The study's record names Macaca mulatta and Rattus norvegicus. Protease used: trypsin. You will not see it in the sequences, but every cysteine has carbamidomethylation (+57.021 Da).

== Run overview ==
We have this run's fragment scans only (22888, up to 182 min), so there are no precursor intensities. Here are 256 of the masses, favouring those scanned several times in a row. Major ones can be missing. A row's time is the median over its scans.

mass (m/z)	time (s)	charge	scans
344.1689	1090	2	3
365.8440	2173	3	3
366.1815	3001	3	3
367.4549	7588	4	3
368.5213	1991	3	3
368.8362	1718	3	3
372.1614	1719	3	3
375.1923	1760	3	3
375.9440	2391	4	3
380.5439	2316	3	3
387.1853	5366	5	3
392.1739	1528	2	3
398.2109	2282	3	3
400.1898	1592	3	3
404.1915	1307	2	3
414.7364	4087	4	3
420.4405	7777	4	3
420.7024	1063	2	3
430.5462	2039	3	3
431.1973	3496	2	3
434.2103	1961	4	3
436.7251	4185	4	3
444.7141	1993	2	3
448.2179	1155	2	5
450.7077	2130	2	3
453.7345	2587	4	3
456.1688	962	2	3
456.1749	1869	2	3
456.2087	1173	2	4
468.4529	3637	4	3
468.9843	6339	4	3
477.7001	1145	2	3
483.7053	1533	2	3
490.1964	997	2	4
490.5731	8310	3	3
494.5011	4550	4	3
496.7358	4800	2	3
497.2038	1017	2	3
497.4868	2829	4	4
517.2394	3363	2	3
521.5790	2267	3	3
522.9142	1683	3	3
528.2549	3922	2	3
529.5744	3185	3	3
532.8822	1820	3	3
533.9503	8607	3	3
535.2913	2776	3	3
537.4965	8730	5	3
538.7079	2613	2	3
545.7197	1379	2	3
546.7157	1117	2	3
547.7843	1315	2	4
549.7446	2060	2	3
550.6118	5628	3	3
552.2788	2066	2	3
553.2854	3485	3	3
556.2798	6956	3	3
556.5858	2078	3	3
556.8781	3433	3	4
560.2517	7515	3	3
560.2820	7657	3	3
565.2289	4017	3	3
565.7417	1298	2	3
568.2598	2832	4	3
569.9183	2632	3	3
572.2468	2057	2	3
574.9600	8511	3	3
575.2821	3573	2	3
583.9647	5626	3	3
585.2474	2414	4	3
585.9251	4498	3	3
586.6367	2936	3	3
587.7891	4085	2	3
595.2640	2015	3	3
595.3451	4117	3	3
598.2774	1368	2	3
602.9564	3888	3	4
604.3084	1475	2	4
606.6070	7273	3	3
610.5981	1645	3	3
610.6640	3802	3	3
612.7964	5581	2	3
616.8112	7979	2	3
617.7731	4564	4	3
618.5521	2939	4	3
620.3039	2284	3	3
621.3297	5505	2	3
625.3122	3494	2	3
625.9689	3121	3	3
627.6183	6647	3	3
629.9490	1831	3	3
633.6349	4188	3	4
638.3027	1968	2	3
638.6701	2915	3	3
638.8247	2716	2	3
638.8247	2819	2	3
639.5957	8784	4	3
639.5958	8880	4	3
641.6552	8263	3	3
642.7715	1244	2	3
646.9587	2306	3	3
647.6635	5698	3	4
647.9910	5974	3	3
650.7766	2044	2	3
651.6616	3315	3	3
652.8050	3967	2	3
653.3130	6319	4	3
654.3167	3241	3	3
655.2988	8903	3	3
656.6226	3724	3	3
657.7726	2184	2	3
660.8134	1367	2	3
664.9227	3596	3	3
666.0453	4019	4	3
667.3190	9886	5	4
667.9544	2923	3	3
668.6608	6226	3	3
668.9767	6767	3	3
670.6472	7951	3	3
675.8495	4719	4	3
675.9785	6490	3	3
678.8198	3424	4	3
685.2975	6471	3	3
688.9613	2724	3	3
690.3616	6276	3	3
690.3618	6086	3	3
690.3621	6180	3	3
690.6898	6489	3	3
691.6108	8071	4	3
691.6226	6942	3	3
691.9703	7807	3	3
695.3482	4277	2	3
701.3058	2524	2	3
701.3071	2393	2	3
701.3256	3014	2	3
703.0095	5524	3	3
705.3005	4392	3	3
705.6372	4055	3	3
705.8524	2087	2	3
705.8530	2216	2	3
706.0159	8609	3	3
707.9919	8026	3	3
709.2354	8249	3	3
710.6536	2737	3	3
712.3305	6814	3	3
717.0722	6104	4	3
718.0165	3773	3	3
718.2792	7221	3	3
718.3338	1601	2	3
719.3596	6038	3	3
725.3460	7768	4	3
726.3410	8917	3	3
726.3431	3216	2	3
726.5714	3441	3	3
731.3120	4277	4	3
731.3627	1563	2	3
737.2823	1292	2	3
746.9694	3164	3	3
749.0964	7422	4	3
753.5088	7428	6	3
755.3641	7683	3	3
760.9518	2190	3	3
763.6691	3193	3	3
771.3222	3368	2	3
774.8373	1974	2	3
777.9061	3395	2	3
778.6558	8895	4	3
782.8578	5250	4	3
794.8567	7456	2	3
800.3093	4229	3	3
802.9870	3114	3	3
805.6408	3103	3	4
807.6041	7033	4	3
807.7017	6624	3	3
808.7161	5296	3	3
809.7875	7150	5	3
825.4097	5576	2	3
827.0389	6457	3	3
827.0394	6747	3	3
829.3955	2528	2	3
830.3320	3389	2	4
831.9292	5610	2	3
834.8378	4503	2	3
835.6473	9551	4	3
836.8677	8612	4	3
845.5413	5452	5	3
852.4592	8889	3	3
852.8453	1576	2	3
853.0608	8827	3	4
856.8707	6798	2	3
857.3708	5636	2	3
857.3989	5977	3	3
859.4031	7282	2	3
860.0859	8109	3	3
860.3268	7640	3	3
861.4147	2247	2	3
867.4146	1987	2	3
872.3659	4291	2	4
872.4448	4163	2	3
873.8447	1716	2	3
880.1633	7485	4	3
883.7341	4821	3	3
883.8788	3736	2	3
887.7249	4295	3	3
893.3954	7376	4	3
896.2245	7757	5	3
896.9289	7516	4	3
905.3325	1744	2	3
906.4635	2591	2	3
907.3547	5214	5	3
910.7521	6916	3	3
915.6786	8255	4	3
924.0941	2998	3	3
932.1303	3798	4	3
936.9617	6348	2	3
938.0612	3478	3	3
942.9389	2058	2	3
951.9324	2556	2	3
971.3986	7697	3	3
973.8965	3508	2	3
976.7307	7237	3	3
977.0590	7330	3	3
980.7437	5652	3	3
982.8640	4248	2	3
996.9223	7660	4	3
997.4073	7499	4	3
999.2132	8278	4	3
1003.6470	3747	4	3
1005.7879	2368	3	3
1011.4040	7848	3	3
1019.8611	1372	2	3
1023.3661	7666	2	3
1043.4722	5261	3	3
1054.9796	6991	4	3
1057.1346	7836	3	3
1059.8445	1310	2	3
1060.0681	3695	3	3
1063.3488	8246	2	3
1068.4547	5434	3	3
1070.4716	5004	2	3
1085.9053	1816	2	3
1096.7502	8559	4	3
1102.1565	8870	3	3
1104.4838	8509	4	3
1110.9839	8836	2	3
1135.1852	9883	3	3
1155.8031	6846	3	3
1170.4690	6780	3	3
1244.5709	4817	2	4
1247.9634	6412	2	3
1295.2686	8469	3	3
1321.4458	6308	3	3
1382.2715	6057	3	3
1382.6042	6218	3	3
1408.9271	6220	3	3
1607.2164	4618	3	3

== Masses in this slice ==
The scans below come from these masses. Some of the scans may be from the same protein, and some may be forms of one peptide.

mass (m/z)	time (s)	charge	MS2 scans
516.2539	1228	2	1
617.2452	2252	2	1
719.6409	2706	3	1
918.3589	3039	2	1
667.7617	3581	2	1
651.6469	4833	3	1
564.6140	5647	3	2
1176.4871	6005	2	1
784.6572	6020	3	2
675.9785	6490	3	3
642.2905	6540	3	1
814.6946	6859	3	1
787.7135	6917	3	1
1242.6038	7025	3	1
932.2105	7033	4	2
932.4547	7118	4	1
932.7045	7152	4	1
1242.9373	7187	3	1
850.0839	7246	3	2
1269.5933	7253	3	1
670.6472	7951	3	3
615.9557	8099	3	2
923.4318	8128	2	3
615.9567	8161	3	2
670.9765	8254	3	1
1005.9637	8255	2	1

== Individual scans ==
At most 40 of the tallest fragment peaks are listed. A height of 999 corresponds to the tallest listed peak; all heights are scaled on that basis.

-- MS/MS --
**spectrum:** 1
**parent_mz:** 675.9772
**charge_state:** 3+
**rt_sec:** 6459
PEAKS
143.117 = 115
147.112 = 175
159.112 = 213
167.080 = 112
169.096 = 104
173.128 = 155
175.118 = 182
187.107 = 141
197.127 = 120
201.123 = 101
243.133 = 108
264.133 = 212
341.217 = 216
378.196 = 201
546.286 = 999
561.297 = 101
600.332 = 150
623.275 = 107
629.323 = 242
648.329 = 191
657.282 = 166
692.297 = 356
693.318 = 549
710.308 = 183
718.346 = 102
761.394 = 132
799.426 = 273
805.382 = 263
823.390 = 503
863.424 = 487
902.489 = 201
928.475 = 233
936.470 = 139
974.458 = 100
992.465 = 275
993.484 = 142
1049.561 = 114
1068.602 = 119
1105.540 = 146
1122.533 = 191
Shortlist:
1) S[Phospho]PPSGSQSLLEGIM[Oxidation]PASGSK 95%
From: Tankyrase 1 binding protein 1 (Tnks1bp1, D3ZF26, Rattus norvegicus)
Marked peaks: 147.112 = y1; 167.080 = b2-H3PO4; 169.096 = int(PA); 173.128 = int(SL-CO); 201.123 = int(SL); 243.133 = int(LE); 264.133 = b3-H3PO4; 378.196 = y4; 546.286 = y6; 623.275 = b7-H3PO4; 629.323 = y7-CH4SO; 693.318 = y7; 710.308 = b8-H3PO4; 799.426 = y9-CH4SO; 823.390 = b9-H3PO4; 863.424 = y9; 936.470 = b10-H3PO4; 974.458 = y10-H2O; 992.465 = y10; 1105.540 = y11; 1122.533 = b12-H3PO4

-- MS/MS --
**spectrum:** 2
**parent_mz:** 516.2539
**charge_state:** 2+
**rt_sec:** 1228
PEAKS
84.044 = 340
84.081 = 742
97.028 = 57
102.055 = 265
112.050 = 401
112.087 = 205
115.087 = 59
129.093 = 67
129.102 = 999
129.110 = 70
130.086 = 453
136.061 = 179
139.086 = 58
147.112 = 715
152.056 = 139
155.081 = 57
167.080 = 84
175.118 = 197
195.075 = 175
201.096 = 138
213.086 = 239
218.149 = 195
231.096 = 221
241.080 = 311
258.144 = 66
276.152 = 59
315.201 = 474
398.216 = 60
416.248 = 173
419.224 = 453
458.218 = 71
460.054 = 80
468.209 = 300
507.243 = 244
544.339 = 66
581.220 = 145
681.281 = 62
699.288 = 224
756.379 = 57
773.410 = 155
Shortlist:
1) EEDNKTPAK 99%
From: Tankyrase 1 binding protein 1 (Tnks1bp1, D3ZF26, Rattus norvegicus)
Marked peaks: 84.044 = immonium E-H2O; 84.081 = immonium K-NH3; 102.055 = a1; 129.102 = y1-H2O; 130.086 = y1-NH3; 147.112 = y1; 218.149 = y2; 231.096 = a2; 241.080 = b2-H2O; 315.201 = y3; 416.248 = y4; 507.243 = parent-H2O++; 544.339 = y5; 699.288 = b6-H2O; 756.379 = y7-NH3; 773.410 = y7

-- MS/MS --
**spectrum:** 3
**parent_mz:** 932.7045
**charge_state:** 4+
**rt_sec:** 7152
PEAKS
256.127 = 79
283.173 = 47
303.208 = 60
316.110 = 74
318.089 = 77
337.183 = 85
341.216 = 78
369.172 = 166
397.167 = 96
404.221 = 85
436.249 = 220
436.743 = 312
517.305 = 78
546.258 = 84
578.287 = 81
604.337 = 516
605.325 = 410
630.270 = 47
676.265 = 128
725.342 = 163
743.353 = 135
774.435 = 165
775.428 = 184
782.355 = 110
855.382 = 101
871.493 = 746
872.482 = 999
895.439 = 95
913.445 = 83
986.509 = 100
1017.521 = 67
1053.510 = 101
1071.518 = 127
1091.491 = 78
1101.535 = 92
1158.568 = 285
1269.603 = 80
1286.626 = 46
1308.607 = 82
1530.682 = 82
Shortlist:
1) EEGVSQLGLGTPSAPESPGKPVS[Phospho]GVQGN[Deamidated]DPGISLTQR as its M+1 isotope 90%
From: Tankyrase 1 binding protein 1 (Tnks1bp1, D3ZF26, Rattus norvegicus)
Marked peaks: 256.127 = int(GTP); 283.173 = int(PGK); 316.110 = b3; 341.216 = int(LGLG); 397.167 = b4-H2O; 404.221 = y3; 436.249 = y8++; 517.305 = y4; 604.337 = y5; 630.270 = b6; 725.342 = b7-H2O; 743.353 = b7; 774.435 = y7; 782.355 = b8-H2O; 871.493 = y8; 895.439 = b9-H2O; 913.445 = b9; 986.509 = y9; 1053.510 = b11-H2O; 1071.518 = b11; 1101.535 = y10; 1158.568 = y11; 1269.603 = y12-NH3; 1286.626 = y12; 1308.607 = b14-H2O

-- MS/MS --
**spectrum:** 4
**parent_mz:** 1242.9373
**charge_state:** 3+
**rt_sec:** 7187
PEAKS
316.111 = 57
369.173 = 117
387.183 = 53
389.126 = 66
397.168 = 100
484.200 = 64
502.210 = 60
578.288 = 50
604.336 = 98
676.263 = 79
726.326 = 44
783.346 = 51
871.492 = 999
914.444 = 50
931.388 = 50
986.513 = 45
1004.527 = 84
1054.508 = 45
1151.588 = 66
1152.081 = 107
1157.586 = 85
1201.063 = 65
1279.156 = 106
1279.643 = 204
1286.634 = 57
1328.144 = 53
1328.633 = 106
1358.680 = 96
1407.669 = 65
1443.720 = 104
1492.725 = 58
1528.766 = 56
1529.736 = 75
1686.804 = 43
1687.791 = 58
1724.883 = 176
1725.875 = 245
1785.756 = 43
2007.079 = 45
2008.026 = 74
Shortlist:
1) EEGVSQLGLGTPSAPES[Phospho]PGKPVSGVQ[Deamidated]GNDPGISLTQR 80%
2) EEGVSQLGLGTPSAPES[Phospho]PGKPVSGVQGN[Deamidated]DPGISLTQR 10%
From: Tankyrase 1 binding protein 1 (Tnks1bp1, D3ZF26, Rattus norvegicus)
Marked peaks under the best match: 316.111 = b3; 397.168 = b4-H2O; 484.200 = b5-H2O; 502.210 = b5; 604.336 = y5; 676.263 = int(PES[Phospho]PGK); 726.326 = b7-NH3; 783.346 = b8-NH3; 871.492 = y8; 986.513 = y9; 1004.527 = y20++; 1054.508 = b11-NH3; 1152.081 = y23-H3PO4++; 1157.586 = y11; 1201.063 = y23++; 1279.643 = y26-H3PO4++; 1286.634 = y12; 1328.633 = y26++; 1358.680 = y28-H3PO4++; 1407.669 = y28++; 1443.720 = y30-H3PO4++; 1492.725 = y30++; 1529.736 = y15; 1725.875 = y17; 2008.026 = y20

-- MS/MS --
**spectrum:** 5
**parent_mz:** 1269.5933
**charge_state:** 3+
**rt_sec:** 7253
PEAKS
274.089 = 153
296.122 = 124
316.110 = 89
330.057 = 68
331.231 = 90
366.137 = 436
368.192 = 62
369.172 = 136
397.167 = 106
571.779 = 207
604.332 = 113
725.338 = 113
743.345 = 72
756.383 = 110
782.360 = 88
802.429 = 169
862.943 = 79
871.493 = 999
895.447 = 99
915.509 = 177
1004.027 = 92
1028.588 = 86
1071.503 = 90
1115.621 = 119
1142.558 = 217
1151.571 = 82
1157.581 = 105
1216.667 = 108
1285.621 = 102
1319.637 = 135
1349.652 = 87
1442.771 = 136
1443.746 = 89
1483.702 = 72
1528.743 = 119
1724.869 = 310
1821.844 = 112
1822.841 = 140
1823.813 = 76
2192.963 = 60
Shortlist:
1) EEGVSQLGLGTPS[Phospho]APES[Phospho]PGKPVSGVQGNDPGISLTQR as its M+1 isotope 30%
2) EEGVSQLGLGT[Phospho]PSAPES[Phospho]PGKPVSGVQGNDPGISLTQR as its M+1 isotope 30%
From: Tankyrase 1 binding protein 1 (Tnks1bp1, D3ZF26, Rattus norvegicus), if the peptide is right
Marked peaks under the best match: 316.110 = b3; 397.167 = b4-H2O; 604.332 = y5; 725.338 = b7-H2O; 743.345 = b7; 756.383 = y15-NH3++; 782.360 = b8-H2O; 862.943 = y17++; 871.493 = y8; 895.447 = b9-H2O; 1004.027 = y20++; 1071.503 = b11; 1151.571 = b12-NH3; 1157.581 = y11; 1285.621 = y12; 1528.743 = y15; 1724.869 = y17

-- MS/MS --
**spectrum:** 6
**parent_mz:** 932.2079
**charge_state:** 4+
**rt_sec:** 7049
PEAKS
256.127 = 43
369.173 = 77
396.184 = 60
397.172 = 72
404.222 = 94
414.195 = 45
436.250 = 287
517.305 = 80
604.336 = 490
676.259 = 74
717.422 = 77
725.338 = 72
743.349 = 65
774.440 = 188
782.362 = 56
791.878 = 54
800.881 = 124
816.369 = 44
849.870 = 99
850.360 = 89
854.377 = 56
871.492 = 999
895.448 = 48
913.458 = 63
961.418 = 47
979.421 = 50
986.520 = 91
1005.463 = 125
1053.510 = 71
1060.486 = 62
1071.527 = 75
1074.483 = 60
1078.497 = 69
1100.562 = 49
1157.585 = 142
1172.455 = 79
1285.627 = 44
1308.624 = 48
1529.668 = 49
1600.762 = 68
Shortlist:
1) EEGVSQLGLGTPSAPES[Phospho]PGKPVSGVQGNDPGISLTQR 60%
2) EEGVSQLGLGTPS[Phospho]APESPGKPVSGVQGNDPGISLTQR 10%
3) EEGVSQLGLGTPSAPESPGKPVS[Phospho]GVQGNDPGISLTQR 10%
From: Tankyrase 1 binding protein 1 (Tnks1bp1, D3ZF26, Rattus norvegicus)
Marked peaks under the best match: 256.127 = int(GTP); 397.172 = b4-H2O; 404.222 = y3; 436.250 = y8++; 517.305 = y4; 604.336 = y5; 717.422 = y6; 725.338 = b7-H2O; 743.349 = b7; 774.440 = y7; 782.362 = b8-H2O; 871.492 = y8; 895.448 = b9-H2O; 913.458 = b9; 986.520 = y9; 1053.510 = b11-H2O; 1071.527 = b11; 1100.562 = y10; 1157.585 = y11; 1285.627 = y12; 1308.624 = b14-H2O

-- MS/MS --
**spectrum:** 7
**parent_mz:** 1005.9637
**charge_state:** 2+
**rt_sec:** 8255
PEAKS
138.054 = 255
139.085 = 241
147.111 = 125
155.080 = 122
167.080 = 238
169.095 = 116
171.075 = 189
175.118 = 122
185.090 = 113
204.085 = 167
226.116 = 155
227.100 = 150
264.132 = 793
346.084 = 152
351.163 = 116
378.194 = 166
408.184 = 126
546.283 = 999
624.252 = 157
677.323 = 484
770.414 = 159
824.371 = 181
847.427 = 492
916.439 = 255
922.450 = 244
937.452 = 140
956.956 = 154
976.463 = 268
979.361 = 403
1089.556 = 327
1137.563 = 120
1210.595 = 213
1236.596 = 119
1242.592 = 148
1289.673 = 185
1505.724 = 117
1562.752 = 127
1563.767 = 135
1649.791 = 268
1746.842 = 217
Compared with scan 1, the neutral mass is about 15.00 Da lighter. The peaks in common include scan 1's y1, y4 and y6.
Shortlist:
1) SPPS[Phospho]GSQ[Deamidated]SLLEGIMPASGSK 90%
From: Tankyrase 1 binding protein 1 (Tnks1bp1, D3ZF26, Rattus norvegicus)
Marked peaks: 147.111 = y1; 167.080 = b2-H2O; 169.095 = int(PA); 185.090 = b2; 264.132 = b3-H2O; 351.163 = b4-H3PO4; 378.194 = y4; 408.184 = b5-H3PO4; 546.283 = y6; 624.252 = b7-H3PO4; 677.323 = y7; 824.371 = b9-H3PO4; 847.427 = y9; 937.452 = b10-H3PO4; 956.956 = parent-H3PO4++; 976.463 = y10; 1089.556 = y11; 1236.596 = b13-H3PO4; 1289.673 = y13; 1505.724 = y15; 1562.752 = y16; 1563.767 = y16 13C

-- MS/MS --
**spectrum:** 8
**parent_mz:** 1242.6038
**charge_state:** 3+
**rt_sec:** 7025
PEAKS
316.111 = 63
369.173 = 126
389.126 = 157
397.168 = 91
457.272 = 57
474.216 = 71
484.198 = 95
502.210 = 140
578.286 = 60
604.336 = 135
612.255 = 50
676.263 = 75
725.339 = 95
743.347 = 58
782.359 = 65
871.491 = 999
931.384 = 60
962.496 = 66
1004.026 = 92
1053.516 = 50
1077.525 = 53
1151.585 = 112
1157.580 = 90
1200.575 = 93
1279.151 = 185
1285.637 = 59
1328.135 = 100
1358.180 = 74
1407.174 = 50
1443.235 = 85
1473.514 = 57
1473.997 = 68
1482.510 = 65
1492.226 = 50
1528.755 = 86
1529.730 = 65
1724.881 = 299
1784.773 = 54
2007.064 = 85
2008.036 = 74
Shortlist:
1) EEGVSQLGLGTPSAPES[Phospho]PGKPVSGVQGNDPGISLTQR 90%
From: Tankyrase 1 binding protein 1 (Tnks1bp1, D3ZF26, Rattus norvegicus)
Marked peaks: 316.111 = b3; 397.168 = b4-H2O; 474.216 = a5; 484.198 = b5-H2O; 502.210 = b5; 604.336 = y5; 612.255 = b6-H2O; 676.263 = int(PES[Phospho]PGK); 725.339 = b7-H2O; 743.347 = b7; 782.359 = b8-H2O; 871.491 = y8; 1004.026 = y20++; 1053.516 = b11-H2O; 1151.585 = y23-H3PO4++; 1157.580 = y11; 1200.575 = y23++; 1279.151 = y26-H3PO4++; 1285.637 = y12; 1328.135 = y26++; 1358.180 = y28-H3PO4++; 1407.174 = y28++; 1443.235 = y30-H3PO4++; 1492.226 = y30++; 1528.755 = y15; 1724.881 = y17; 2007.064 = y20

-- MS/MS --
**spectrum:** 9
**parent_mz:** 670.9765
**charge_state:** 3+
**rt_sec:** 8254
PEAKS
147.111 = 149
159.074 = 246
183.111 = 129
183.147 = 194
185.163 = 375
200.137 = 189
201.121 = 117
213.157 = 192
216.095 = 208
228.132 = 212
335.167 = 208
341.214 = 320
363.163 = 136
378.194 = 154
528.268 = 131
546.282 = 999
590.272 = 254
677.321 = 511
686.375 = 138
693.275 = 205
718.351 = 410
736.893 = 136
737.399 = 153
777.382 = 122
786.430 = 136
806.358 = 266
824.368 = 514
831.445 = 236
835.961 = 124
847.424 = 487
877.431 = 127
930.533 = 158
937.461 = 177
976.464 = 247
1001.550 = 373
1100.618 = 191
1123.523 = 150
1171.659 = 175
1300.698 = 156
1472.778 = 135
Shortlist:
1) S[Phospho]PPSGSQSLLEGIMPASGSK as its M+1 isotope 40%
2) SPPSGS[Phospho]Q[Deamidated]SLLEGIMPASGSK 35%
3) SPPSGSQS[Phospho]LLEGIMPASGSK as its M+1 isotope 5%
From: Tankyrase 1 binding protein 1 (Tnks1bp1, D3ZF26, Rattus norvegicus), if the peptide is right
Marked peaks under the best match: 147.111 = y1; 216.095 = int(ASG); 378.194 = y4; 528.268 = y6-H2O; 546.282 = y6; 677.321 = y7; 847.424 = y9; 976.464 = y10

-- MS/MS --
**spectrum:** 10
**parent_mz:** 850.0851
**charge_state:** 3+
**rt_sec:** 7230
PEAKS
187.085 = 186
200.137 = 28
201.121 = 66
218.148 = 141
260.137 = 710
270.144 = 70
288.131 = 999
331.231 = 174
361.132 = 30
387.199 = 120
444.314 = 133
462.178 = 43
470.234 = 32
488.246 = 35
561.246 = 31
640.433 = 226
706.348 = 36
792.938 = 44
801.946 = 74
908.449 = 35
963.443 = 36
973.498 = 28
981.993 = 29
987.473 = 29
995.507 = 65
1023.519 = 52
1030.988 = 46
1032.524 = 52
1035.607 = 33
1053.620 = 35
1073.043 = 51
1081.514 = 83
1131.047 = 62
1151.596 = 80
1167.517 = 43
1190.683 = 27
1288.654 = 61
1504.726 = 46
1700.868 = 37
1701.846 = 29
Shortlist:
1) TWVTSSADPVSEHGVSTS[Phospho]PVLLAK 65%
2) TWVTSSADPVSEHGVS[Phospho]TSPVLLAK 25%
3) TWVTSSADPVSEHGVST[Phospho]SPVLLAK 10%
From: Tankyrase 1 binding protein 1 (Tnks1bp1, D3ZF26, Rattus norvegicus)
Marked peaks under the best match: 200.137 = y2-H2O; 201.121 = y2-NH3; 218.148 = y2; 260.137 = a2; 288.131 = b2; 331.231 = y3; 361.132 = int(SSAD); 387.199 = b3; 444.314 = y4; 470.234 = b4-H2O; 488.246 = b4; 640.433 = y6; 801.946 = y16-H3PO4++; 981.993 = y20-H3PO4++; 987.473 = y19++; 995.507 = y9; 1030.988 = y20++; 1032.524 = y21-H3PO4++; 1053.620 = y11-H3PO4; 1081.514 = y21++; 1131.047 = y22++; 1151.596 = y11; 1190.683 = y12-H3PO4; 1288.654 = y12; 1504.726 = y14

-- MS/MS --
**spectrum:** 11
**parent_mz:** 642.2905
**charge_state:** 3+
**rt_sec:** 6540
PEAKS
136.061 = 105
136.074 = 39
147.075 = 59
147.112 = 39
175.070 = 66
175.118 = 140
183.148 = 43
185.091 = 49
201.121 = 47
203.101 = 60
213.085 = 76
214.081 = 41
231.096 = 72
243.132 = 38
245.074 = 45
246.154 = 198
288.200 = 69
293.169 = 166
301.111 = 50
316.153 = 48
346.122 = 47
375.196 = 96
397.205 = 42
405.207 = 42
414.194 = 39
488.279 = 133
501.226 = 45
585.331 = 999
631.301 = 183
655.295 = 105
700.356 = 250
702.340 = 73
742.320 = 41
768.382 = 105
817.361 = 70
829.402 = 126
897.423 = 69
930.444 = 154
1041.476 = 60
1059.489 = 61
Shortlist:
1) SSGSLS[Phospho]PGLETEDPLEAR 70%
2) SSGS[Phospho]LSPGLETEDPLEAR 20%
From: Tankyrase 1 binding protein 1 (Tnks1bp1, D3ZF26, Rattus norvegicus)
Marked peaks under the best match: 147.075 = a2; 175.070 = b2; 175.118 = y1; 185.091 = int(DP-CO); 201.121 = int(SL); 203.101 = int(ET-CO); 213.085 = int(DP); 214.081 = b3-H2O; 231.096 = int(ET); 243.132 = int(LE); 245.074 = int(ED); 246.154 = y2; 293.169 = y5++; 301.111 = b4-H2O; 346.122 = int(TED); 375.196 = y3; 397.205 = int(PGLE); 414.194 = b5-H2O; 488.279 = y4; 501.226 = b6-H3PO4; 585.331 = y5; 655.295 = b8-H3PO4; 700.356 = y6; 768.382 = b9-H3PO4; 829.402 = y7; 897.423 = b10-H3PO4; 930.444 = y8; 1041.476 = y9-H2O; 1059.489 = y9
Likely interfering peptide: VQEEFDIDMDAPETER/3 at m/z 641.95, with 405.207 = y3; 631.301 = y5; 702.340 = y6; 817.361 = y7

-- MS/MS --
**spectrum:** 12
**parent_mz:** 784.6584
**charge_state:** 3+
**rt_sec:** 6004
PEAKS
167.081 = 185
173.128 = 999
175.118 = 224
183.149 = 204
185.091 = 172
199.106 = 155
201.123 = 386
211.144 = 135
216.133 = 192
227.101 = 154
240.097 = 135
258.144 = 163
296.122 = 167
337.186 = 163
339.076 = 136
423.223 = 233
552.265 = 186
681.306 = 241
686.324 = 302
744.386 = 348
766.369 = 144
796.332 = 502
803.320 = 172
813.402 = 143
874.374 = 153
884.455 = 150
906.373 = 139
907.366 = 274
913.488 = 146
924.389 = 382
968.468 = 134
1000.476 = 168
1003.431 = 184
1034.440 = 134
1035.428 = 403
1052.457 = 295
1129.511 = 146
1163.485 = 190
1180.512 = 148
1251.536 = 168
Shortlist:
1) SLSSGFS[Phospho]PEEAQQQDEEFEK 70%
2) SLSS[Phospho]GFSPEEAQQQDEEFEK 10%
3) SLS[Phospho]SGFSPEEAQQQDEEFEK 10%
From: Tankyrase 1 binding protein 1 (Tnks1bp1, D3ZF26, Rattus norvegicus)
Marked peaks under the best match: 173.128 = a2; 199.106 = int(PE-CO); 201.123 = b2; 227.101 = int(PE); 258.144 = y2-H2O; 423.223 = y3; 552.265 = y4; 681.306 = y5; 796.332 = y6; 906.373 = y7-H2O; 907.366 = y7-NH3; 924.389 = y7; 1003.431 = b10-H3PO4; 1034.440 = y8-H2O; 1035.428 = y8-NH3; 1052.457 = y8; 1163.485 = y9-NH3; 1180.512 = y9; 1251.536 = y10

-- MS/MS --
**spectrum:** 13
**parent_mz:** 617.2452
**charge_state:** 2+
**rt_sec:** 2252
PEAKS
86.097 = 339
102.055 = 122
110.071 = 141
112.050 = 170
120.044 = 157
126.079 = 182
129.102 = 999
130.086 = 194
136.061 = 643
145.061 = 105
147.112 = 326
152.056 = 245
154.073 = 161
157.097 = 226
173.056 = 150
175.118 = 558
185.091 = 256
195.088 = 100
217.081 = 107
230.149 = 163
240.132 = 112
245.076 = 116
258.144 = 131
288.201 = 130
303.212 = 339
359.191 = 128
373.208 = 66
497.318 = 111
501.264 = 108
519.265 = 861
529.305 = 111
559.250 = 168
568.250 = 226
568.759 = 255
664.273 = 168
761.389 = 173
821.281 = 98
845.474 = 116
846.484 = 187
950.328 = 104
Shortlist: unidentified

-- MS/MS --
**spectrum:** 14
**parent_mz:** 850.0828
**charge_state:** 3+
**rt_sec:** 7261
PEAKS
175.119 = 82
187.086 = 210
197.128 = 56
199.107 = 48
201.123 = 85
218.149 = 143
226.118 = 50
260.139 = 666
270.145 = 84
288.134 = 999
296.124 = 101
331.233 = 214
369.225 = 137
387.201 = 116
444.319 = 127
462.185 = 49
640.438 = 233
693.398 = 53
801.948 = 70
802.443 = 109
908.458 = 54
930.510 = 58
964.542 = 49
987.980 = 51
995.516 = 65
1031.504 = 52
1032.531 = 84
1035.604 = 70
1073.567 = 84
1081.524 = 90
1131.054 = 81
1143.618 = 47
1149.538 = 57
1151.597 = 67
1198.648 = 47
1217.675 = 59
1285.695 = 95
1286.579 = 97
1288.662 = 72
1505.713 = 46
Shortlist:
1) TWVTSSADPVSEHGVSTS[Phospho]PVLLAK 55%
2) TWVTSSADPVSEHGVS[Phospho]TSPVLLAK 25%
3) TWVTSSADPVSEHGVST[Phospho]SPVLLAK 10%
From: Tankyrase 1 binding protein 1 (Tnks1bp1, D3ZF26, Rattus norvegicus)
Marked peaks under the best match: 197.128 = int(PV); 201.123 = y2-NH3; 218.149 = y2; 260.139 = a2; 288.134 = b2; 331.233 = y3; 387.201 = b3; 444.319 = y4; 640.438 = y6; 801.948 = y16-H3PO4++; 802.443 = y16-H3PO4++ 13C; 995.516 = y9; 1032.531 = y21-H3PO4++; 1081.524 = y21++; 1131.054 = y22++; 1151.597 = y11; 1288.662 = y12

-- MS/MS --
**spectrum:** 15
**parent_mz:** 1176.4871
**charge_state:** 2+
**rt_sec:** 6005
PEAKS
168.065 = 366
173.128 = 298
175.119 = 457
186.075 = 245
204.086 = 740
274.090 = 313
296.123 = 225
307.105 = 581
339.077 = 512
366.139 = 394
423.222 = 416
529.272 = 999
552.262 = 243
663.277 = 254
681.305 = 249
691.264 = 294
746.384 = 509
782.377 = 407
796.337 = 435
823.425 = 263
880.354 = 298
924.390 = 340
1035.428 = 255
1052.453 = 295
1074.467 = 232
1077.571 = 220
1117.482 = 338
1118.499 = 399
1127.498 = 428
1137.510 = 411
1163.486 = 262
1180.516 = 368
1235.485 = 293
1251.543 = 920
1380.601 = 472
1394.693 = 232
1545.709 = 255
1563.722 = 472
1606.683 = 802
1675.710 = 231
Shortlist:
1) SLSSGFS[Phospho]PEEAQQQDEEFEK 70%
2) S[Phospho]LSSGFSPEEAQQQDEEFEK 10%
3) SLSS[Phospho]GFSPEEAQQQDEEFEK 10%
4) SLS[Phospho]SGFSPEEAQQQDEEFEK 5%
From: Tankyrase 1 binding protein 1 (Tnks1bp1, D3ZF26, Rattus norvegicus)
Marked peaks under the best match: 173.128 = a2; 423.222 = y3; 552.262 = y4; 681.305 = y5; 796.337 = y6; 924.390 = y7; 1035.428 = y8-NH3; 1052.453 = y8; 1074.467 = b11-H3PO4; 1127.498 = parent-H3PO4++; 1163.486 = y9-NH3; 1180.516 = y9; 1251.543 = y10; 1380.601 = y11; 1606.683 = y13; 1675.710 = y14-H3PO4

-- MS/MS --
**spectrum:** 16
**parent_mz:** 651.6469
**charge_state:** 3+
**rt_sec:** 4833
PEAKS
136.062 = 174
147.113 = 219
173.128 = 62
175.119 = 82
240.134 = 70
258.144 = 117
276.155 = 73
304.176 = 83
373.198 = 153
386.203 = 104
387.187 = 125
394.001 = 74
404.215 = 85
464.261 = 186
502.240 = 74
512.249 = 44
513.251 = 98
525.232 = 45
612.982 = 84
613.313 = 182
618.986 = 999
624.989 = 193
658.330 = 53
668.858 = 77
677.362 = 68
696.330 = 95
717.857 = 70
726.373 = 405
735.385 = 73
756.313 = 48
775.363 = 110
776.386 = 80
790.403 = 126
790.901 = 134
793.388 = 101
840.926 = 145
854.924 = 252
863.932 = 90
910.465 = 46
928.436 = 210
Shortlist:
1) RFS[Phospho]EGVLRPPSQDQEK 99%
From: Tankyrase 1 binding protein 1 (Tnks1bp1, D3ZF26, Rattus norvegicus)
Marked peaks: 147.113 = y1; 258.144 = y2-H2O; 276.155 = y2; 304.176 = b2; 373.198 = b3-H3PO4; 386.203 = y3-H2O; 387.187 = y3-NH3; 404.215 = y3; 464.261 = b8-H3PO4++; 502.240 = b4-H3PO4; 513.251 = b8++; 525.232 = int(PPSQD); 618.986 = parent-H3PO4+++; 658.330 = b6-H3PO4; 668.858 = b12-H3PO4++; 677.362 = y12++; 717.857 = b12++; 726.373 = b13-H3PO4++; 756.313 = b6; 775.363 = b13++; 776.386 = y14-H3PO4++; 790.403 = b14-H3PO4++; 790.901 = b14-H3PO4++ 13C; 854.924 = b15-H3PO4++; 928.436 = y8

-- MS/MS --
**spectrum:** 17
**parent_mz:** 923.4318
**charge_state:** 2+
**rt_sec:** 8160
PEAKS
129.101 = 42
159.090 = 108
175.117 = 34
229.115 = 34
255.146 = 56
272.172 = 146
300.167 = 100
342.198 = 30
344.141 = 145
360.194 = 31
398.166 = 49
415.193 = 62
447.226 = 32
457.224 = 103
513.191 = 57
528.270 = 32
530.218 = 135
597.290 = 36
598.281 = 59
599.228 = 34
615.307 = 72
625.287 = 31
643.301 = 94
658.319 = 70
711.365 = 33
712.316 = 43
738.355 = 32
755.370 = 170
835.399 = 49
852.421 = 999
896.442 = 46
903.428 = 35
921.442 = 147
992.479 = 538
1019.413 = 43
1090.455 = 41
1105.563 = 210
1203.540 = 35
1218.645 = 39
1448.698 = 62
Shortlist:
1) WLDDLLAS[Phospho]PPPNSGGAR 99%
From: Tankyrase 1 binding protein 1 (Tnks1bp1, D3ZF26, Rattus norvegicus)
Marked peaks: 159.090 = immonium W; 175.117 = y1; 229.115 = int(LD); 272.172 = a2; 300.167 = b2; 342.198 = int(DLL); 344.141 = int(LDD); 360.194 = y4; 415.193 = b3; 447.226 = y5; 457.224 = int(LDDL); 530.218 = b4; 615.307 = a5; 625.287 = b5-H2O; 643.301 = b5; 658.319 = y7; 755.370 = y8; 835.399 = y9-NH3; 852.421 = y9; 896.442 = b8-H3PO4; 921.442 = y10-H3PO4; 992.479 = y11-H3PO4; 1019.413 = y10; 1090.455 = y11; 1105.563 = y12-H3PO4; 1203.540 = y12; 1218.645 = y13-H3PO4; 1448.698 = y15-H3PO4

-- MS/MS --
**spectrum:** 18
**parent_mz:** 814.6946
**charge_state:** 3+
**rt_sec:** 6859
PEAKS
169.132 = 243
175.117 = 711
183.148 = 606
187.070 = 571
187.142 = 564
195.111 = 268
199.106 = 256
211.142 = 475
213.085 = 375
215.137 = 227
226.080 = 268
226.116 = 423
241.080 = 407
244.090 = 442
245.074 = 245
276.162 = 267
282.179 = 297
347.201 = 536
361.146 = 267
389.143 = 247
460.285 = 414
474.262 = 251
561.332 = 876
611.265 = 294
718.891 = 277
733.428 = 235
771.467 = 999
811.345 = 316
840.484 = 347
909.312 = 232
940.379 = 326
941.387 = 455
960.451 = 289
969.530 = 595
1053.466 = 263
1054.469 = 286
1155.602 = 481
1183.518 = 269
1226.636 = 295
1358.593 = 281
Shortlist:
1) ENYEDQEPLAGQ[Deamidated]ES[Phospho]PITLATR 85%
From: Tankyrase 1 binding protein 1 (Tnks1bp1, D3ZF26, Rattus norvegicus)
Marked peaks: 175.117 = y1; 183.148 = int(PL-CO); 187.070 = int(GQ[Deamidated]); 187.142 = int(IT-CO); 211.142 = int(PL); 215.137 = int(IT); 226.080 = b2-H2O; 244.090 = b2; 245.074 = int(ED); 276.162 = y2; 282.179 = int(PLA); 347.201 = y3; 389.143 = b3-H2O; 460.285 = y4; 561.332 = y5; 718.891 = y14-H3PO4++; 771.467 = y7; 840.484 = y8-H3PO4; 969.530 = y9-H3PO4; 1155.602 = y11-H3PO4; 1226.636 = y12-H3PO4

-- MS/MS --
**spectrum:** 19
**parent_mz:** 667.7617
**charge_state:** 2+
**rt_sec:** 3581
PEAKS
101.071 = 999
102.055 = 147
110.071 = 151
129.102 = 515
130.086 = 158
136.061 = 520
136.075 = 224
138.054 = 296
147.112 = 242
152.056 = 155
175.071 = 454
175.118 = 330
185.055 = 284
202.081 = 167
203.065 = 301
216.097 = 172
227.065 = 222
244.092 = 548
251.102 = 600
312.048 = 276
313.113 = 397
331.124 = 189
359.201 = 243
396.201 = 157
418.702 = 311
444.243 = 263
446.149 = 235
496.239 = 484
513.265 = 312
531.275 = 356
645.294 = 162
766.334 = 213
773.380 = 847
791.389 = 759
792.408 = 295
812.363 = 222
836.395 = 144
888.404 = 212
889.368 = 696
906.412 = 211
Shortlist:
1) DSQDPYSS[Phospho]LDK 90%
2) DSQDPYS[Phospho]SLDK 5%
From: Tankyrase 1 binding protein 1 (Tnks1bp1, D3ZF26, Rattus norvegicus)
Marked peaks under the best match: 101.071 = immonium Q; 129.102 = y1-H2O; 130.086 = y1-NH3; 136.075 = immonium Y; 147.112 = y1; 175.071 = a2; 185.055 = b2-H2O; 203.065 = b2; 313.113 = b3-H2O; 331.124 = b3; 396.201 = y7-H3PO4++; 444.243 = y4-H3PO4; 446.149 = b4; 531.275 = y5-H3PO4; 791.389 = y7-H3PO4; 889.368 = y7; 906.412 = y8-H3PO4

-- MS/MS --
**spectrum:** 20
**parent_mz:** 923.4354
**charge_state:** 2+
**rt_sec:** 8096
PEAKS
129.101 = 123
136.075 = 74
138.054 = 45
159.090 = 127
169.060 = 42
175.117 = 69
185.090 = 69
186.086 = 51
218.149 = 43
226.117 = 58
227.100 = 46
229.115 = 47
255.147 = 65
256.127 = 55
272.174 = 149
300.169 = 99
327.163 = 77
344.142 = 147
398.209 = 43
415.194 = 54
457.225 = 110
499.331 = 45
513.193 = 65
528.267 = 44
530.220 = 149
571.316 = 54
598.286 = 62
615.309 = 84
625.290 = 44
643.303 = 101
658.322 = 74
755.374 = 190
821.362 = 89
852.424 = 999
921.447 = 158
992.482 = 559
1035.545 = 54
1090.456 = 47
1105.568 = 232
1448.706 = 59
Same precursor as scan 17. The peaks in common include scan 17's b3, b4, b5, y1, y7, y8, y9 and y11.
Shortlist:
1) WLDDLLAS[Phospho]PPPNSGGAR 99%
From: Tankyrase 1 binding protein 1 (Tnks1bp1, D3ZF26, Rattus norvegicus)
Marked peaks: 159.090 = immonium W; 175.117 = y1; 186.086 = int(GGA); 229.115 = int(LD); 272.174 = a2; 300.169 = b2; 344.142 = int(LDD); 415.194 = b3; 457.225 = int(LDDL); 530.220 = b4; 615.309 = a5; 625.290 = b5-H2O; 643.303 = b5; 658.322 = y7; 755.374 = y8; 852.424 = y9; 921.447 = y10-H3PO4; 992.482 = y11-H3PO4; 1090.456 = y11; 1105.568 = y12-H3PO4; 1448.706 = y15-H3PO4

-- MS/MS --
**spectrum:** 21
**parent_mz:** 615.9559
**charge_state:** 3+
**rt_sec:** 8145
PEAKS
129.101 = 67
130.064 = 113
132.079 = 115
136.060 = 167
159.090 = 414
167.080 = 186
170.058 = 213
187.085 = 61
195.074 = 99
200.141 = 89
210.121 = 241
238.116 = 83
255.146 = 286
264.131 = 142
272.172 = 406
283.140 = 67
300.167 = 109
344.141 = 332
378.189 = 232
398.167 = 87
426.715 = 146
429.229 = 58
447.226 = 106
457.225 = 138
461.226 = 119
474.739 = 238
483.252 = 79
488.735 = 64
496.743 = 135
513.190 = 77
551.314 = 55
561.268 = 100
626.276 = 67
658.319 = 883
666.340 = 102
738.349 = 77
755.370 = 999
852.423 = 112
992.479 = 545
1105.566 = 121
The same neutral mass as scan 17, in a different charge state and at about the same time. Recurring here: that scan's b2, y5, y7, y8 and y9.
Shortlist:
1) WLDDLLAS[Phospho]PPPNSGGAR 99%
From: Tankyrase 1 binding protein 1 (Tnks1bp1, D3ZF26, Rattus norvegicus)
Marked peaks: 159.090 = immonium W; 272.172 = a2; 300.167 = b2; 344.141 = int(LDD); 378.189 = y8++; 426.715 = y9++; 447.226 = y5; 457.225 = int(LDDL); 461.226 = y10-H3PO4++; 496.743 = y11-H3PO4++; 561.268 = y6; 658.319 = y7; 738.349 = y8-NH3; 755.370 = y8; 852.423 = y9; 992.479 = y11-H3PO4; 1105.566 = y12-H3PO4

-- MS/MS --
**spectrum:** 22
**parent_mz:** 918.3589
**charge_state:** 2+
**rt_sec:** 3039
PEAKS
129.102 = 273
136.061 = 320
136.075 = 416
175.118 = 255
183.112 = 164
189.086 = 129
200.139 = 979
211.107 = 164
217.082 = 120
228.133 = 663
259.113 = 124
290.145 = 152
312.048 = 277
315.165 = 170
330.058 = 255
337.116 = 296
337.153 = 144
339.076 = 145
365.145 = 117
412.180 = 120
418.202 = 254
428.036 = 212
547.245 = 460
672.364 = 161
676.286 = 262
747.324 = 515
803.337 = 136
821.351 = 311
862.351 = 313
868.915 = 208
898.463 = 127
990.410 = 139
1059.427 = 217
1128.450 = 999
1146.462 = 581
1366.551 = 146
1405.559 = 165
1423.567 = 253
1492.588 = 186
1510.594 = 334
Shortlist:
1) NLSGGYSS[Phospho]QDAEEQDR 95%
From: Tankyrase 1 binding protein 1 (Tnks1bp1, D3ZF26, Rattus norvegicus)
Marked peaks: 136.075 = immonium Y; 175.118 = y1; 200.139 = a2; 211.107 = b2-NH3; 228.133 = b2; 290.145 = y2; 315.165 = b3; 365.145 = int(SGGY); 412.180 = b5-NH3; 418.202 = y3; 547.245 = y4; 676.286 = y5; 747.324 = y6; 862.351 = y7; 990.410 = y8; 1059.427 = y9-H3PO4; 1146.462 = y10-H3PO4; 1366.551 = y12-H3PO4; 1423.567 = y13-H3PO4; 1510.594 = y14-H3PO4

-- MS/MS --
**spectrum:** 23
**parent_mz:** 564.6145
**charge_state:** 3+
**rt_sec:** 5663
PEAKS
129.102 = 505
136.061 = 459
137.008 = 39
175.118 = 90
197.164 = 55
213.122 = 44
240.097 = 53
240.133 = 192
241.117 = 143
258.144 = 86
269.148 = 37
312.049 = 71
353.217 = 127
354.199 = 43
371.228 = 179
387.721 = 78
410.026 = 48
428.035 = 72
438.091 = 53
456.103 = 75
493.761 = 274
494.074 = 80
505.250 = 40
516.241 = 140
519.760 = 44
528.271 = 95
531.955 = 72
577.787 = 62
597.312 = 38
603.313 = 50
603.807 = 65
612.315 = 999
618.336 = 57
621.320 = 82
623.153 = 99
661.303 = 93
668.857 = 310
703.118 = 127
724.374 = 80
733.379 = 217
Shortlist:
1) KEIPAS[Phospho]PDRLWGSR 99%
From: Tankyrase 1 binding protein 1 (Tnks1bp1, D3ZF26, Rattus norvegicus)
Marked peaks: 175.118 = y1; 240.133 = b2-H2O; 241.117 = b2-NH3; 258.144 = b2; 353.217 = b3-H2O; 354.199 = b3-NH3; 371.228 = b3; 387.721 = y6++; 493.761 = y8++; 505.250 = y4; 528.271 = y9-H3PO4++; 531.955 = parent-H3PO4+++; 612.315 = y11-H3PO4++; 618.336 = y5; 661.303 = y11++; 668.857 = y12-H3PO4++; 733.379 = y13-H3PO4++

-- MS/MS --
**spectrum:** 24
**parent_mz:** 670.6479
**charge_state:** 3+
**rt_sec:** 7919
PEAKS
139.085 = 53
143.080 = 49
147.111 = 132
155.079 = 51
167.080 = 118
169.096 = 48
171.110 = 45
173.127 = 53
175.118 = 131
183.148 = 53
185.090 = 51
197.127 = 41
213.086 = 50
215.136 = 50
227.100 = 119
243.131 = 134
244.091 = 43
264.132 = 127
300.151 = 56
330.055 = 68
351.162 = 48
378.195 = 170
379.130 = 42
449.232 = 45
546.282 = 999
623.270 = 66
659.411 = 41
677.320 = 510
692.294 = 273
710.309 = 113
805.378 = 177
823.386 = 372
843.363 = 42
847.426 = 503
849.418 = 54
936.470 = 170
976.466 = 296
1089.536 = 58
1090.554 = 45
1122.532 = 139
Against scan 7, the neutral mass is about 0.99 Da lighter. Shared peaks include that scan's y1, y4, y6, y7, y9 and y10.
Shortlist:
1) S[Phospho]PPSGSQSLLEGIMPASGSK 80%
2) SPPS[Phospho]GSQSLLEGIMPASGSK 5%
3) SPPSGS[Phospho]QSLLEGIMPASGSK 5%
4) SPPSGSQS[Phospho]LLEGIMPASGSK 5%
From: Tankyrase 1 binding protein 1 (Tnks1bp1, D3ZF26, Rattus norvegicus)
Marked peaks under the best match: 147.111 = y1; 167.080 = b2-H3PO4; 169.096 = int(PA); 171.110 = int(GI); 185.090 = int(PS); 215.136 = int(LE-CO); 243.131 = int(LE); 264.132 = b3-H3PO4; 300.151 = int(LEG); 351.162 = b4-H3PO4; 378.195 = y4; 449.232 = y5; 546.282 = y6; 623.270 = b7-H3PO4; 677.320 = y7; 710.309 = b8-H3PO4; 823.386 = b9-H3PO4; 847.426 = y9; 936.470 = b10-H3PO4; 976.466 = y10; 1122.532 = b12-H3PO4

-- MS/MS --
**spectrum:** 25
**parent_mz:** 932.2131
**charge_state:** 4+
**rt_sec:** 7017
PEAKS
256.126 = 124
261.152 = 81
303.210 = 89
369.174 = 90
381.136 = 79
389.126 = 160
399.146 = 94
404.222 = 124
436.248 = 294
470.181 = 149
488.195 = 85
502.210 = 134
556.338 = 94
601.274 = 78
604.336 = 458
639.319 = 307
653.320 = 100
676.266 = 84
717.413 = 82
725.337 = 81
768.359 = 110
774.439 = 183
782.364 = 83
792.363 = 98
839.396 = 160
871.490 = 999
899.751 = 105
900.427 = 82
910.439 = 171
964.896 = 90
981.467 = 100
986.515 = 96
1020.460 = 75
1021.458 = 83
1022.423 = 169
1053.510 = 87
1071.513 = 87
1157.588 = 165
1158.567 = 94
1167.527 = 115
The same neutral mass as scan 8, at another charge and at about the same time. Recurring here: scan 8's b5, y5, y8 and y11.
Shortlist:
1) EEGVSQLGLGTPSAPES[Phospho]PGKPVSGVQGNDPGISLTQR 60%
2) EEGVSQLGLGTPS[Phospho]APESPGKPVSGVQGNDPGISLTQR 15%
3) EEGVSQLGLGTPSAPESPGKPVS[Phospho]GVQGNDPGISLTQR 10%
From: Tankyrase 1 binding protein 1 (Tnks1bp1, D3ZF26, Rattus norvegicus)
Marked peaks under the best match: 256.126 = int(GTP); 404.222 = y3; 436.248 = y8++; 502.210 = b5; 604.336 = y5; 676.266 = int(PES[Phospho]PGK); 717.413 = y6; 725.337 = b7-H2O; 768.359 = y22+++; 774.439 = y7; 782.364 = b8-H2O; 871.490 = y8; 986.515 = y9; 1053.510 = b11-H2O; 1071.513 = b11; 1157.588 = y11

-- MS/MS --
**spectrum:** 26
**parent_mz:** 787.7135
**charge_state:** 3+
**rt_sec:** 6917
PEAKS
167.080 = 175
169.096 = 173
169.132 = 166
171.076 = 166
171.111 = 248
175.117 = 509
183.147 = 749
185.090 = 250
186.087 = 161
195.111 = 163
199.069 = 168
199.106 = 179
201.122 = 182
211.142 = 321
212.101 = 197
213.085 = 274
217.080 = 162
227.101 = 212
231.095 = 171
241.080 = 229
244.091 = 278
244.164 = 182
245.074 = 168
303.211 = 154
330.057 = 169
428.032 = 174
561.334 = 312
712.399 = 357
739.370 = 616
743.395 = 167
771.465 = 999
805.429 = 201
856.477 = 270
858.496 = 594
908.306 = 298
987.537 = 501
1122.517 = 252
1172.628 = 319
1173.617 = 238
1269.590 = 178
Relative to scan 18, this peptide measures about 80.94 Da lighter. Shared peaks include scan 18's b2, y1, y5 and y7.
Shortlist:
1) ENYEDQEPLAGQESPITLATR 90%
From: Tankyrase 1 binding protein 1 (Tnks1bp1, D3ZF26, Rattus norvegicus)
Marked peaks: 175.117 = y1; 244.091 = b2; 561.334 = y5; 771.465 = y7; 858.496 = y8; 987.537 = y9

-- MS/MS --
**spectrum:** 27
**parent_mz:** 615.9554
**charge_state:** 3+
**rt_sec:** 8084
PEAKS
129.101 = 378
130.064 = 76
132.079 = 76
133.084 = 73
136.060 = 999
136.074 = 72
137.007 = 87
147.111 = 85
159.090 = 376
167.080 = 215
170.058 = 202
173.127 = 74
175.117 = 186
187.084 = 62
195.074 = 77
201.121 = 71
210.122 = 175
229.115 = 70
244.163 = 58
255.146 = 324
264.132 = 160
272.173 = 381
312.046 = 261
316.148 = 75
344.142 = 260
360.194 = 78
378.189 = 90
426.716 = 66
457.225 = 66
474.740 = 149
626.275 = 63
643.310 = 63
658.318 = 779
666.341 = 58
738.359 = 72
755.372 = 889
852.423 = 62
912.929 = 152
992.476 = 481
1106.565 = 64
The same precursor as scan 21. Shared peaks include scan 21's y7, y8, y8++, y9 and y9++.
Shortlist:
1) WLDDLLAS[Phospho]PPPNSGGAR 90%
From: Tankyrase 1 binding protein 1 (Tnks1bp1, D3ZF26, Rattus norvegicus)
Marked peaks: 159.090 = immonium W; 175.117 = y1; 201.121 = int(LD-CO); 229.115 = int(LD); 272.173 = a2; 344.142 = int(LDD); 360.194 = y4; 378.189 = y8++; 426.716 = y9++; 457.225 = int(LDDL); 658.318 = y7; 755.372 = y8; 852.423 = y9; 992.476 = y11-H3PO4

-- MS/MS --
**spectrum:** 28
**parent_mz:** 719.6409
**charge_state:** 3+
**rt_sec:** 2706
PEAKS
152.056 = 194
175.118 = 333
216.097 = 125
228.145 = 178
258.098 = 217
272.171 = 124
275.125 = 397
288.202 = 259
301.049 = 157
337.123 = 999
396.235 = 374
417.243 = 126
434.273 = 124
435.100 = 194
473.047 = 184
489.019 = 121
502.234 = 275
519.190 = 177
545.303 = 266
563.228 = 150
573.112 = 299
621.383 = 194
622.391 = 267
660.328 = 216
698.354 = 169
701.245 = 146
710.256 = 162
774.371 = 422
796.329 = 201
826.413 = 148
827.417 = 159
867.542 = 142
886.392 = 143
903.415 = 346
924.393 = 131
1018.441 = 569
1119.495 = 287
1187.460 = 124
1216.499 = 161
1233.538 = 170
Shortlist:
1) RAS[Phospho]VSTNQNTDENDQELR 85%
2) RASVS[Phospho]TNQNTDENDQELR 5%
From: Tankyrase 1 binding protein 1 (Tnks1bp1, D3ZF26, Rattus norvegicus)
Marked peaks under the best match: 175.118 = y1; 216.097 = int(TN); 228.145 = b2; 288.202 = y2; 396.235 = b4-H3PO4; 417.243 = y3; 545.303 = y4; 563.228 = b5-H2O; 660.328 = y5; 698.354 = b7-H3PO4; 774.371 = y6; 796.329 = b7; 826.413 = b8-H3PO4; 886.392 = y7-NH3; 903.415 = y7; 924.393 = b8; 1018.441 = y8; 1119.495 = y9; 1216.499 = y10-NH3; 1233.538 = y10

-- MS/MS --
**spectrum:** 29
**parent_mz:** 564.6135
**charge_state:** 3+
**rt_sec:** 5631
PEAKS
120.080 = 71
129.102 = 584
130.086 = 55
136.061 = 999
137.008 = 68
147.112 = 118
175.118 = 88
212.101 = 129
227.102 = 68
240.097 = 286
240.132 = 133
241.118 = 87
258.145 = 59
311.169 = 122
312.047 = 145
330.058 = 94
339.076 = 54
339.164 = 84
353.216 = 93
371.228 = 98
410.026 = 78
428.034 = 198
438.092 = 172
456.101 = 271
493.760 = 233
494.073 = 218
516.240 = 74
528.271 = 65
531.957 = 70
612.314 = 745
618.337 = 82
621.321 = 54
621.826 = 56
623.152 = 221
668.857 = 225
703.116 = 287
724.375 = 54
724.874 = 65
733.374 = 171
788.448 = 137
The same precursor as scan 23. Recurring here: scan 23's b2, b3, y1, y5 and y8++.
Shortlist:
1) KEIPAS[Phospho]PDRLWGSR 99%
From: Tankyrase 1 binding protein 1 (Tnks1bp1, D3ZF26, Rattus norvegicus)
Marked peaks: 175.118 = y1; 240.132 = b2-H2O; 241.118 = b2-NH3; 258.145 = b2; 353.216 = b3-H2O; 371.228 = b3; 493.760 = y8++; 528.271 = y9-H3PO4++; 531.957 = parent-H3PO4+++; 612.314 = y11-H3PO4++; 618.337 = y5; 668.857 = y12-H3PO4++; 733.374 = y13-H3PO4++

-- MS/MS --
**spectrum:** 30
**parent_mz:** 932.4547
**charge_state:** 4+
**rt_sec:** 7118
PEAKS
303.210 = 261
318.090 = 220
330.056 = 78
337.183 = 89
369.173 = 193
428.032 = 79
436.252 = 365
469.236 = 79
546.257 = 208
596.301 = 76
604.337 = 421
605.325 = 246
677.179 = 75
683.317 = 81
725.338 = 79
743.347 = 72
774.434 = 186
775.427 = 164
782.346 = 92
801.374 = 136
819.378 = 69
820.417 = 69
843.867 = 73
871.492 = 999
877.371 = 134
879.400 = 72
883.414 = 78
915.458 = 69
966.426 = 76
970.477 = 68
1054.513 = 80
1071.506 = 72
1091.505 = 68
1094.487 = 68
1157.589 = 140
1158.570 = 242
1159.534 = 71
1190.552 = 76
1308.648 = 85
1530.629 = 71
Shortlist:
1) EEGVSQLGLGTPSAPES[Phospho]PGKPVSGVQGNDPGISLTQR as its M+1 isotope 35%
2) EEGVSQLGLGTPS[Phospho]APESPGKPVSGVQGNDPGISLTQR as its M+1 isotope 10%
3) EEGVSQLGLGT[Phospho]PSAPESPGKPVSGVQGNDPGISLTQR as its M+1 isotope 5%
4) EEGVSQLGLGTPSAPESPGKPVS[Phospho]GVQGNDPGISLTQR as its M+1 isotope 5%
From: Tankyrase 1 binding protein 1 (Tnks1bp1, D3ZF26, Rattus norvegicus), if the peptide is right
Marked peaks under the best match: 436.252 = y8++; 604.337 = y5; 725.338 = b7-H2O; 743.347 = b7; 774.434 = y7; 871.492 = y8; 970.477 = b10; 1054.513 = b11-NH3; 1071.506 = b11; 1157.589 = y11; 1308.648 = b14-H2O

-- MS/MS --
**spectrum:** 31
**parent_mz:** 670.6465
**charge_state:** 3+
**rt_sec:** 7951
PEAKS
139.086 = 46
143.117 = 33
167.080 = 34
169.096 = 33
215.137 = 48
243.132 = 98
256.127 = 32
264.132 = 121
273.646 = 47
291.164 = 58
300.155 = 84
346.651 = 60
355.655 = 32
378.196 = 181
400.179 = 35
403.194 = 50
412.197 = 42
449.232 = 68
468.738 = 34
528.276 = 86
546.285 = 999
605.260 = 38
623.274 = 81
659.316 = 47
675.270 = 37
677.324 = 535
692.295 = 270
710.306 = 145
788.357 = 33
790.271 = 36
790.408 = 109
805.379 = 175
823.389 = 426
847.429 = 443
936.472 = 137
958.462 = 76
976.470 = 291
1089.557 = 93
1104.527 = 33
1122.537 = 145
Compared with scan 7, this peptide measures about 1.00 Da lighter. Shared peaks include scan 7's y4, y6, y7, y9, y10 and y11.
Shortlist:
1) S[Phospho]PPSGSQSLLEGIMPASGSK 95%
From: Tankyrase 1 binding protein 1 (Tnks1bp1, D3ZF26, Rattus norvegicus)
Marked peaks: 167.080 = b2-H3PO4; 169.096 = int(PA); 215.137 = int(LE-CO); 243.132 = int(LE); 256.127 = int(PAS); 264.132 = b3-H3PO4; 273.646 = y6++; 291.164 = y3; 300.155 = int(LEG); 378.196 = y4; 400.179 = int(PASGS); 449.232 = y5; 528.276 = y6-H2O; 546.285 = y6; 623.274 = b7-H3PO4; 659.316 = y7-H2O; 677.324 = y7; 710.306 = b8-H3PO4; 790.271 = b8-H2O; 790.408 = y8; 823.389 = b9-H3PO4; 847.429 = y9; 936.472 = b10-H3PO4; 958.462 = y10-H2O; 976.470 = y10; 1089.557 = y11; 1122.537 = b12-H3PO4

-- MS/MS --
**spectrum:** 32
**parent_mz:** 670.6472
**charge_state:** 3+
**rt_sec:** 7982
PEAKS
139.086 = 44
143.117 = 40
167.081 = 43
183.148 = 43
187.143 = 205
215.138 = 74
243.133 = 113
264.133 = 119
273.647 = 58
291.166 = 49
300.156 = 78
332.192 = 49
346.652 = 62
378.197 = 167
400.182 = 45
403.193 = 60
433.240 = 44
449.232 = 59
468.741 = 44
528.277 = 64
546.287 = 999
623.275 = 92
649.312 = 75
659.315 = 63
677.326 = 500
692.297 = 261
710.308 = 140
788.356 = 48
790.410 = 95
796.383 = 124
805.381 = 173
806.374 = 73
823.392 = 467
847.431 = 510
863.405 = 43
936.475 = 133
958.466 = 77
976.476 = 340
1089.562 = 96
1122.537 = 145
Same precursor as scan 31. Recurring here: that scan's y5, y6, y6++, y7, y8, y9, y10 and y11.
Shortlist:
1) S[Phospho]PPSGSQSLLEGIMPASGSK 95%
From: Tankyrase 1 binding protein 1 (Tnks1bp1, D3ZF26, Rattus norvegicus)
Marked peaks: 167.081 = b2-H3PO4; 215.138 = int(LE-CO); 243.133 = int(LE); 264.133 = b3-H3PO4; 273.647 = y6++; 291.166 = y3; 300.156 = int(LEG); 378.197 = y4; 400.182 = int(PASGS); 449.232 = y5; 528.277 = y6-H2O; 546.287 = y6; 623.275 = b7-H3PO4; 659.315 = y7-H2O; 677.326 = y7; 710.308 = b8-H3PO4; 790.410 = y8; 823.392 = b9-H3PO4; 847.431 = y9; 936.475 = b10-H3PO4; 958.466 = y10-H2O; 976.476 = y10; 1089.562 = y11; 1122.537 = b12-H3PO4

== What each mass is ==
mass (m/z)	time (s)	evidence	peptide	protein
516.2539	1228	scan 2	EEDNKTPAK	Tnks1bp1
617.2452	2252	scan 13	unknown	-
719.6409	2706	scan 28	RAS[Phospho]VSTNQNTDENDQELR (site uncertain)	Tnks1bp1
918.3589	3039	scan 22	NLSGGYSS[Phospho]QDAEEQDR	Tnks1bp1
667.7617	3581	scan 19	DSQDPYSS[Phospho]LDK (site uncertain)	Tnks1bp1
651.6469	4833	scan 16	RFS[Phospho]EGVLRPPSQDQEK	Tnks1bp1
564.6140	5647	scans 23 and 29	KEIPAS[Phospho]PDRLWGSR	Tnks1bp1
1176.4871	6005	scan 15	SLSSGFS[Phospho]PEEAQQQDEEFEK (site uncertain)	Tnks1bp1
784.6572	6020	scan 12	SLSSGFS[Phospho]PEEAQQQDEEFEK (site uncertain)	Tnks1bp1
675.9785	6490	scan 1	S[Phospho]PPSGSQSLLEGIM[Oxidation]PASGSK	Tnks1bp1
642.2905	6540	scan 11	SSGSLS[Phospho]PGLETEDPLEAR (site uncertain)	Tnks1bp1
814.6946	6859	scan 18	ENYEDQEPLAGQ[Deamidated]ES[Phospho]PITLATR	Tnks1bp1
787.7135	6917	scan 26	ENYEDQEPLAGQESPITLATR	Tnks1bp1
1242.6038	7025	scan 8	EEGVSQLGLGTPSAPES[Phospho]PGKPVSGVQGNDPGISLTQR	Tnks1bp1
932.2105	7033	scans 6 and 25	EEGVSQLGLGTPSAPES[Phospho]PGKPVSGVQGNDPGISLTQR (site uncertain)	Tnks1bp1
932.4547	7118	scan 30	EEGVSQLGLGTPSAPES[Phospho]PGKPVSGVQGNDPGISLTQR as its M+1 isotope (only a guess)	Tnks1bp1, if the peptide is right
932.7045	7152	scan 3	EEGVSQLGLGTPSAPESPGKPVS[Phospho]GVQGN[Deamidated]DPGISLTQR as its M+1 isotope	Tnks1bp1
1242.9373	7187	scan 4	EEGVSQLGLGTPSAPES[Phospho]PGKPVSGVQ[Deamidated]GNDPGISLTQR (uncertain)	Tnks1bp1
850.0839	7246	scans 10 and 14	TWVTSSADPVSEHGVSTS[Phospho]PVLLAK (site uncertain)	Tnks1bp1
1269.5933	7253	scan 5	EEGVSQLGLGTPS[Phospho]APES[Phospho]PGKPVSGVQGNDPGISLTQR as its M+1 isotope (only a guess)	Tnks1bp1, if the peptide is right
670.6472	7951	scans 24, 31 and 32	S[Phospho]PPSGSQSLLEGIMPASGSK	Tnks1bp1
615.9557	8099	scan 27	WLDDLLAS[Phospho]PPPNSGGAR	Tnks1bp1
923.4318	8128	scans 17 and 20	WLDDLLAS[Phospho]PPPNSGGAR	Tnks1bp1
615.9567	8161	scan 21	WLDDLLAS[Phospho]PPPNSGGAR	Tnks1bp1
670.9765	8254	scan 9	S[Phospho]PPSGSQSLLEGIMPASGSK as its M+1 isotope (only a guess)	Tnks1bp1, if the peptide is right
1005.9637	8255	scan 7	SPPS[Phospho]GSQ[Deamidated]SLLEGIMPASGSK	Tnks1bp1

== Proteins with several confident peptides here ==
- Scans 1, 2, 3, 4, 6, 7, 8, 10, 11, 12, 14, 15, 16, 17, 18, 19, 20, 21, 22, 23, 24, 25, 26, 27, 28, 29, 31 and 32: 13 peptides of Tankyrase 1 binding protein 1 (Tnks1bp1, D3ZF26, Rattus norvegicus). These scans cover residues 168-181, 204-212, 264-287, 421-436, 517-553, 583-603, 679-695, 840-850, 881-898, 901-916, 968-987, 1355-1372 and 1422-1441 of its 1705 residues. Scans 5, 9 and 30 may belong here too.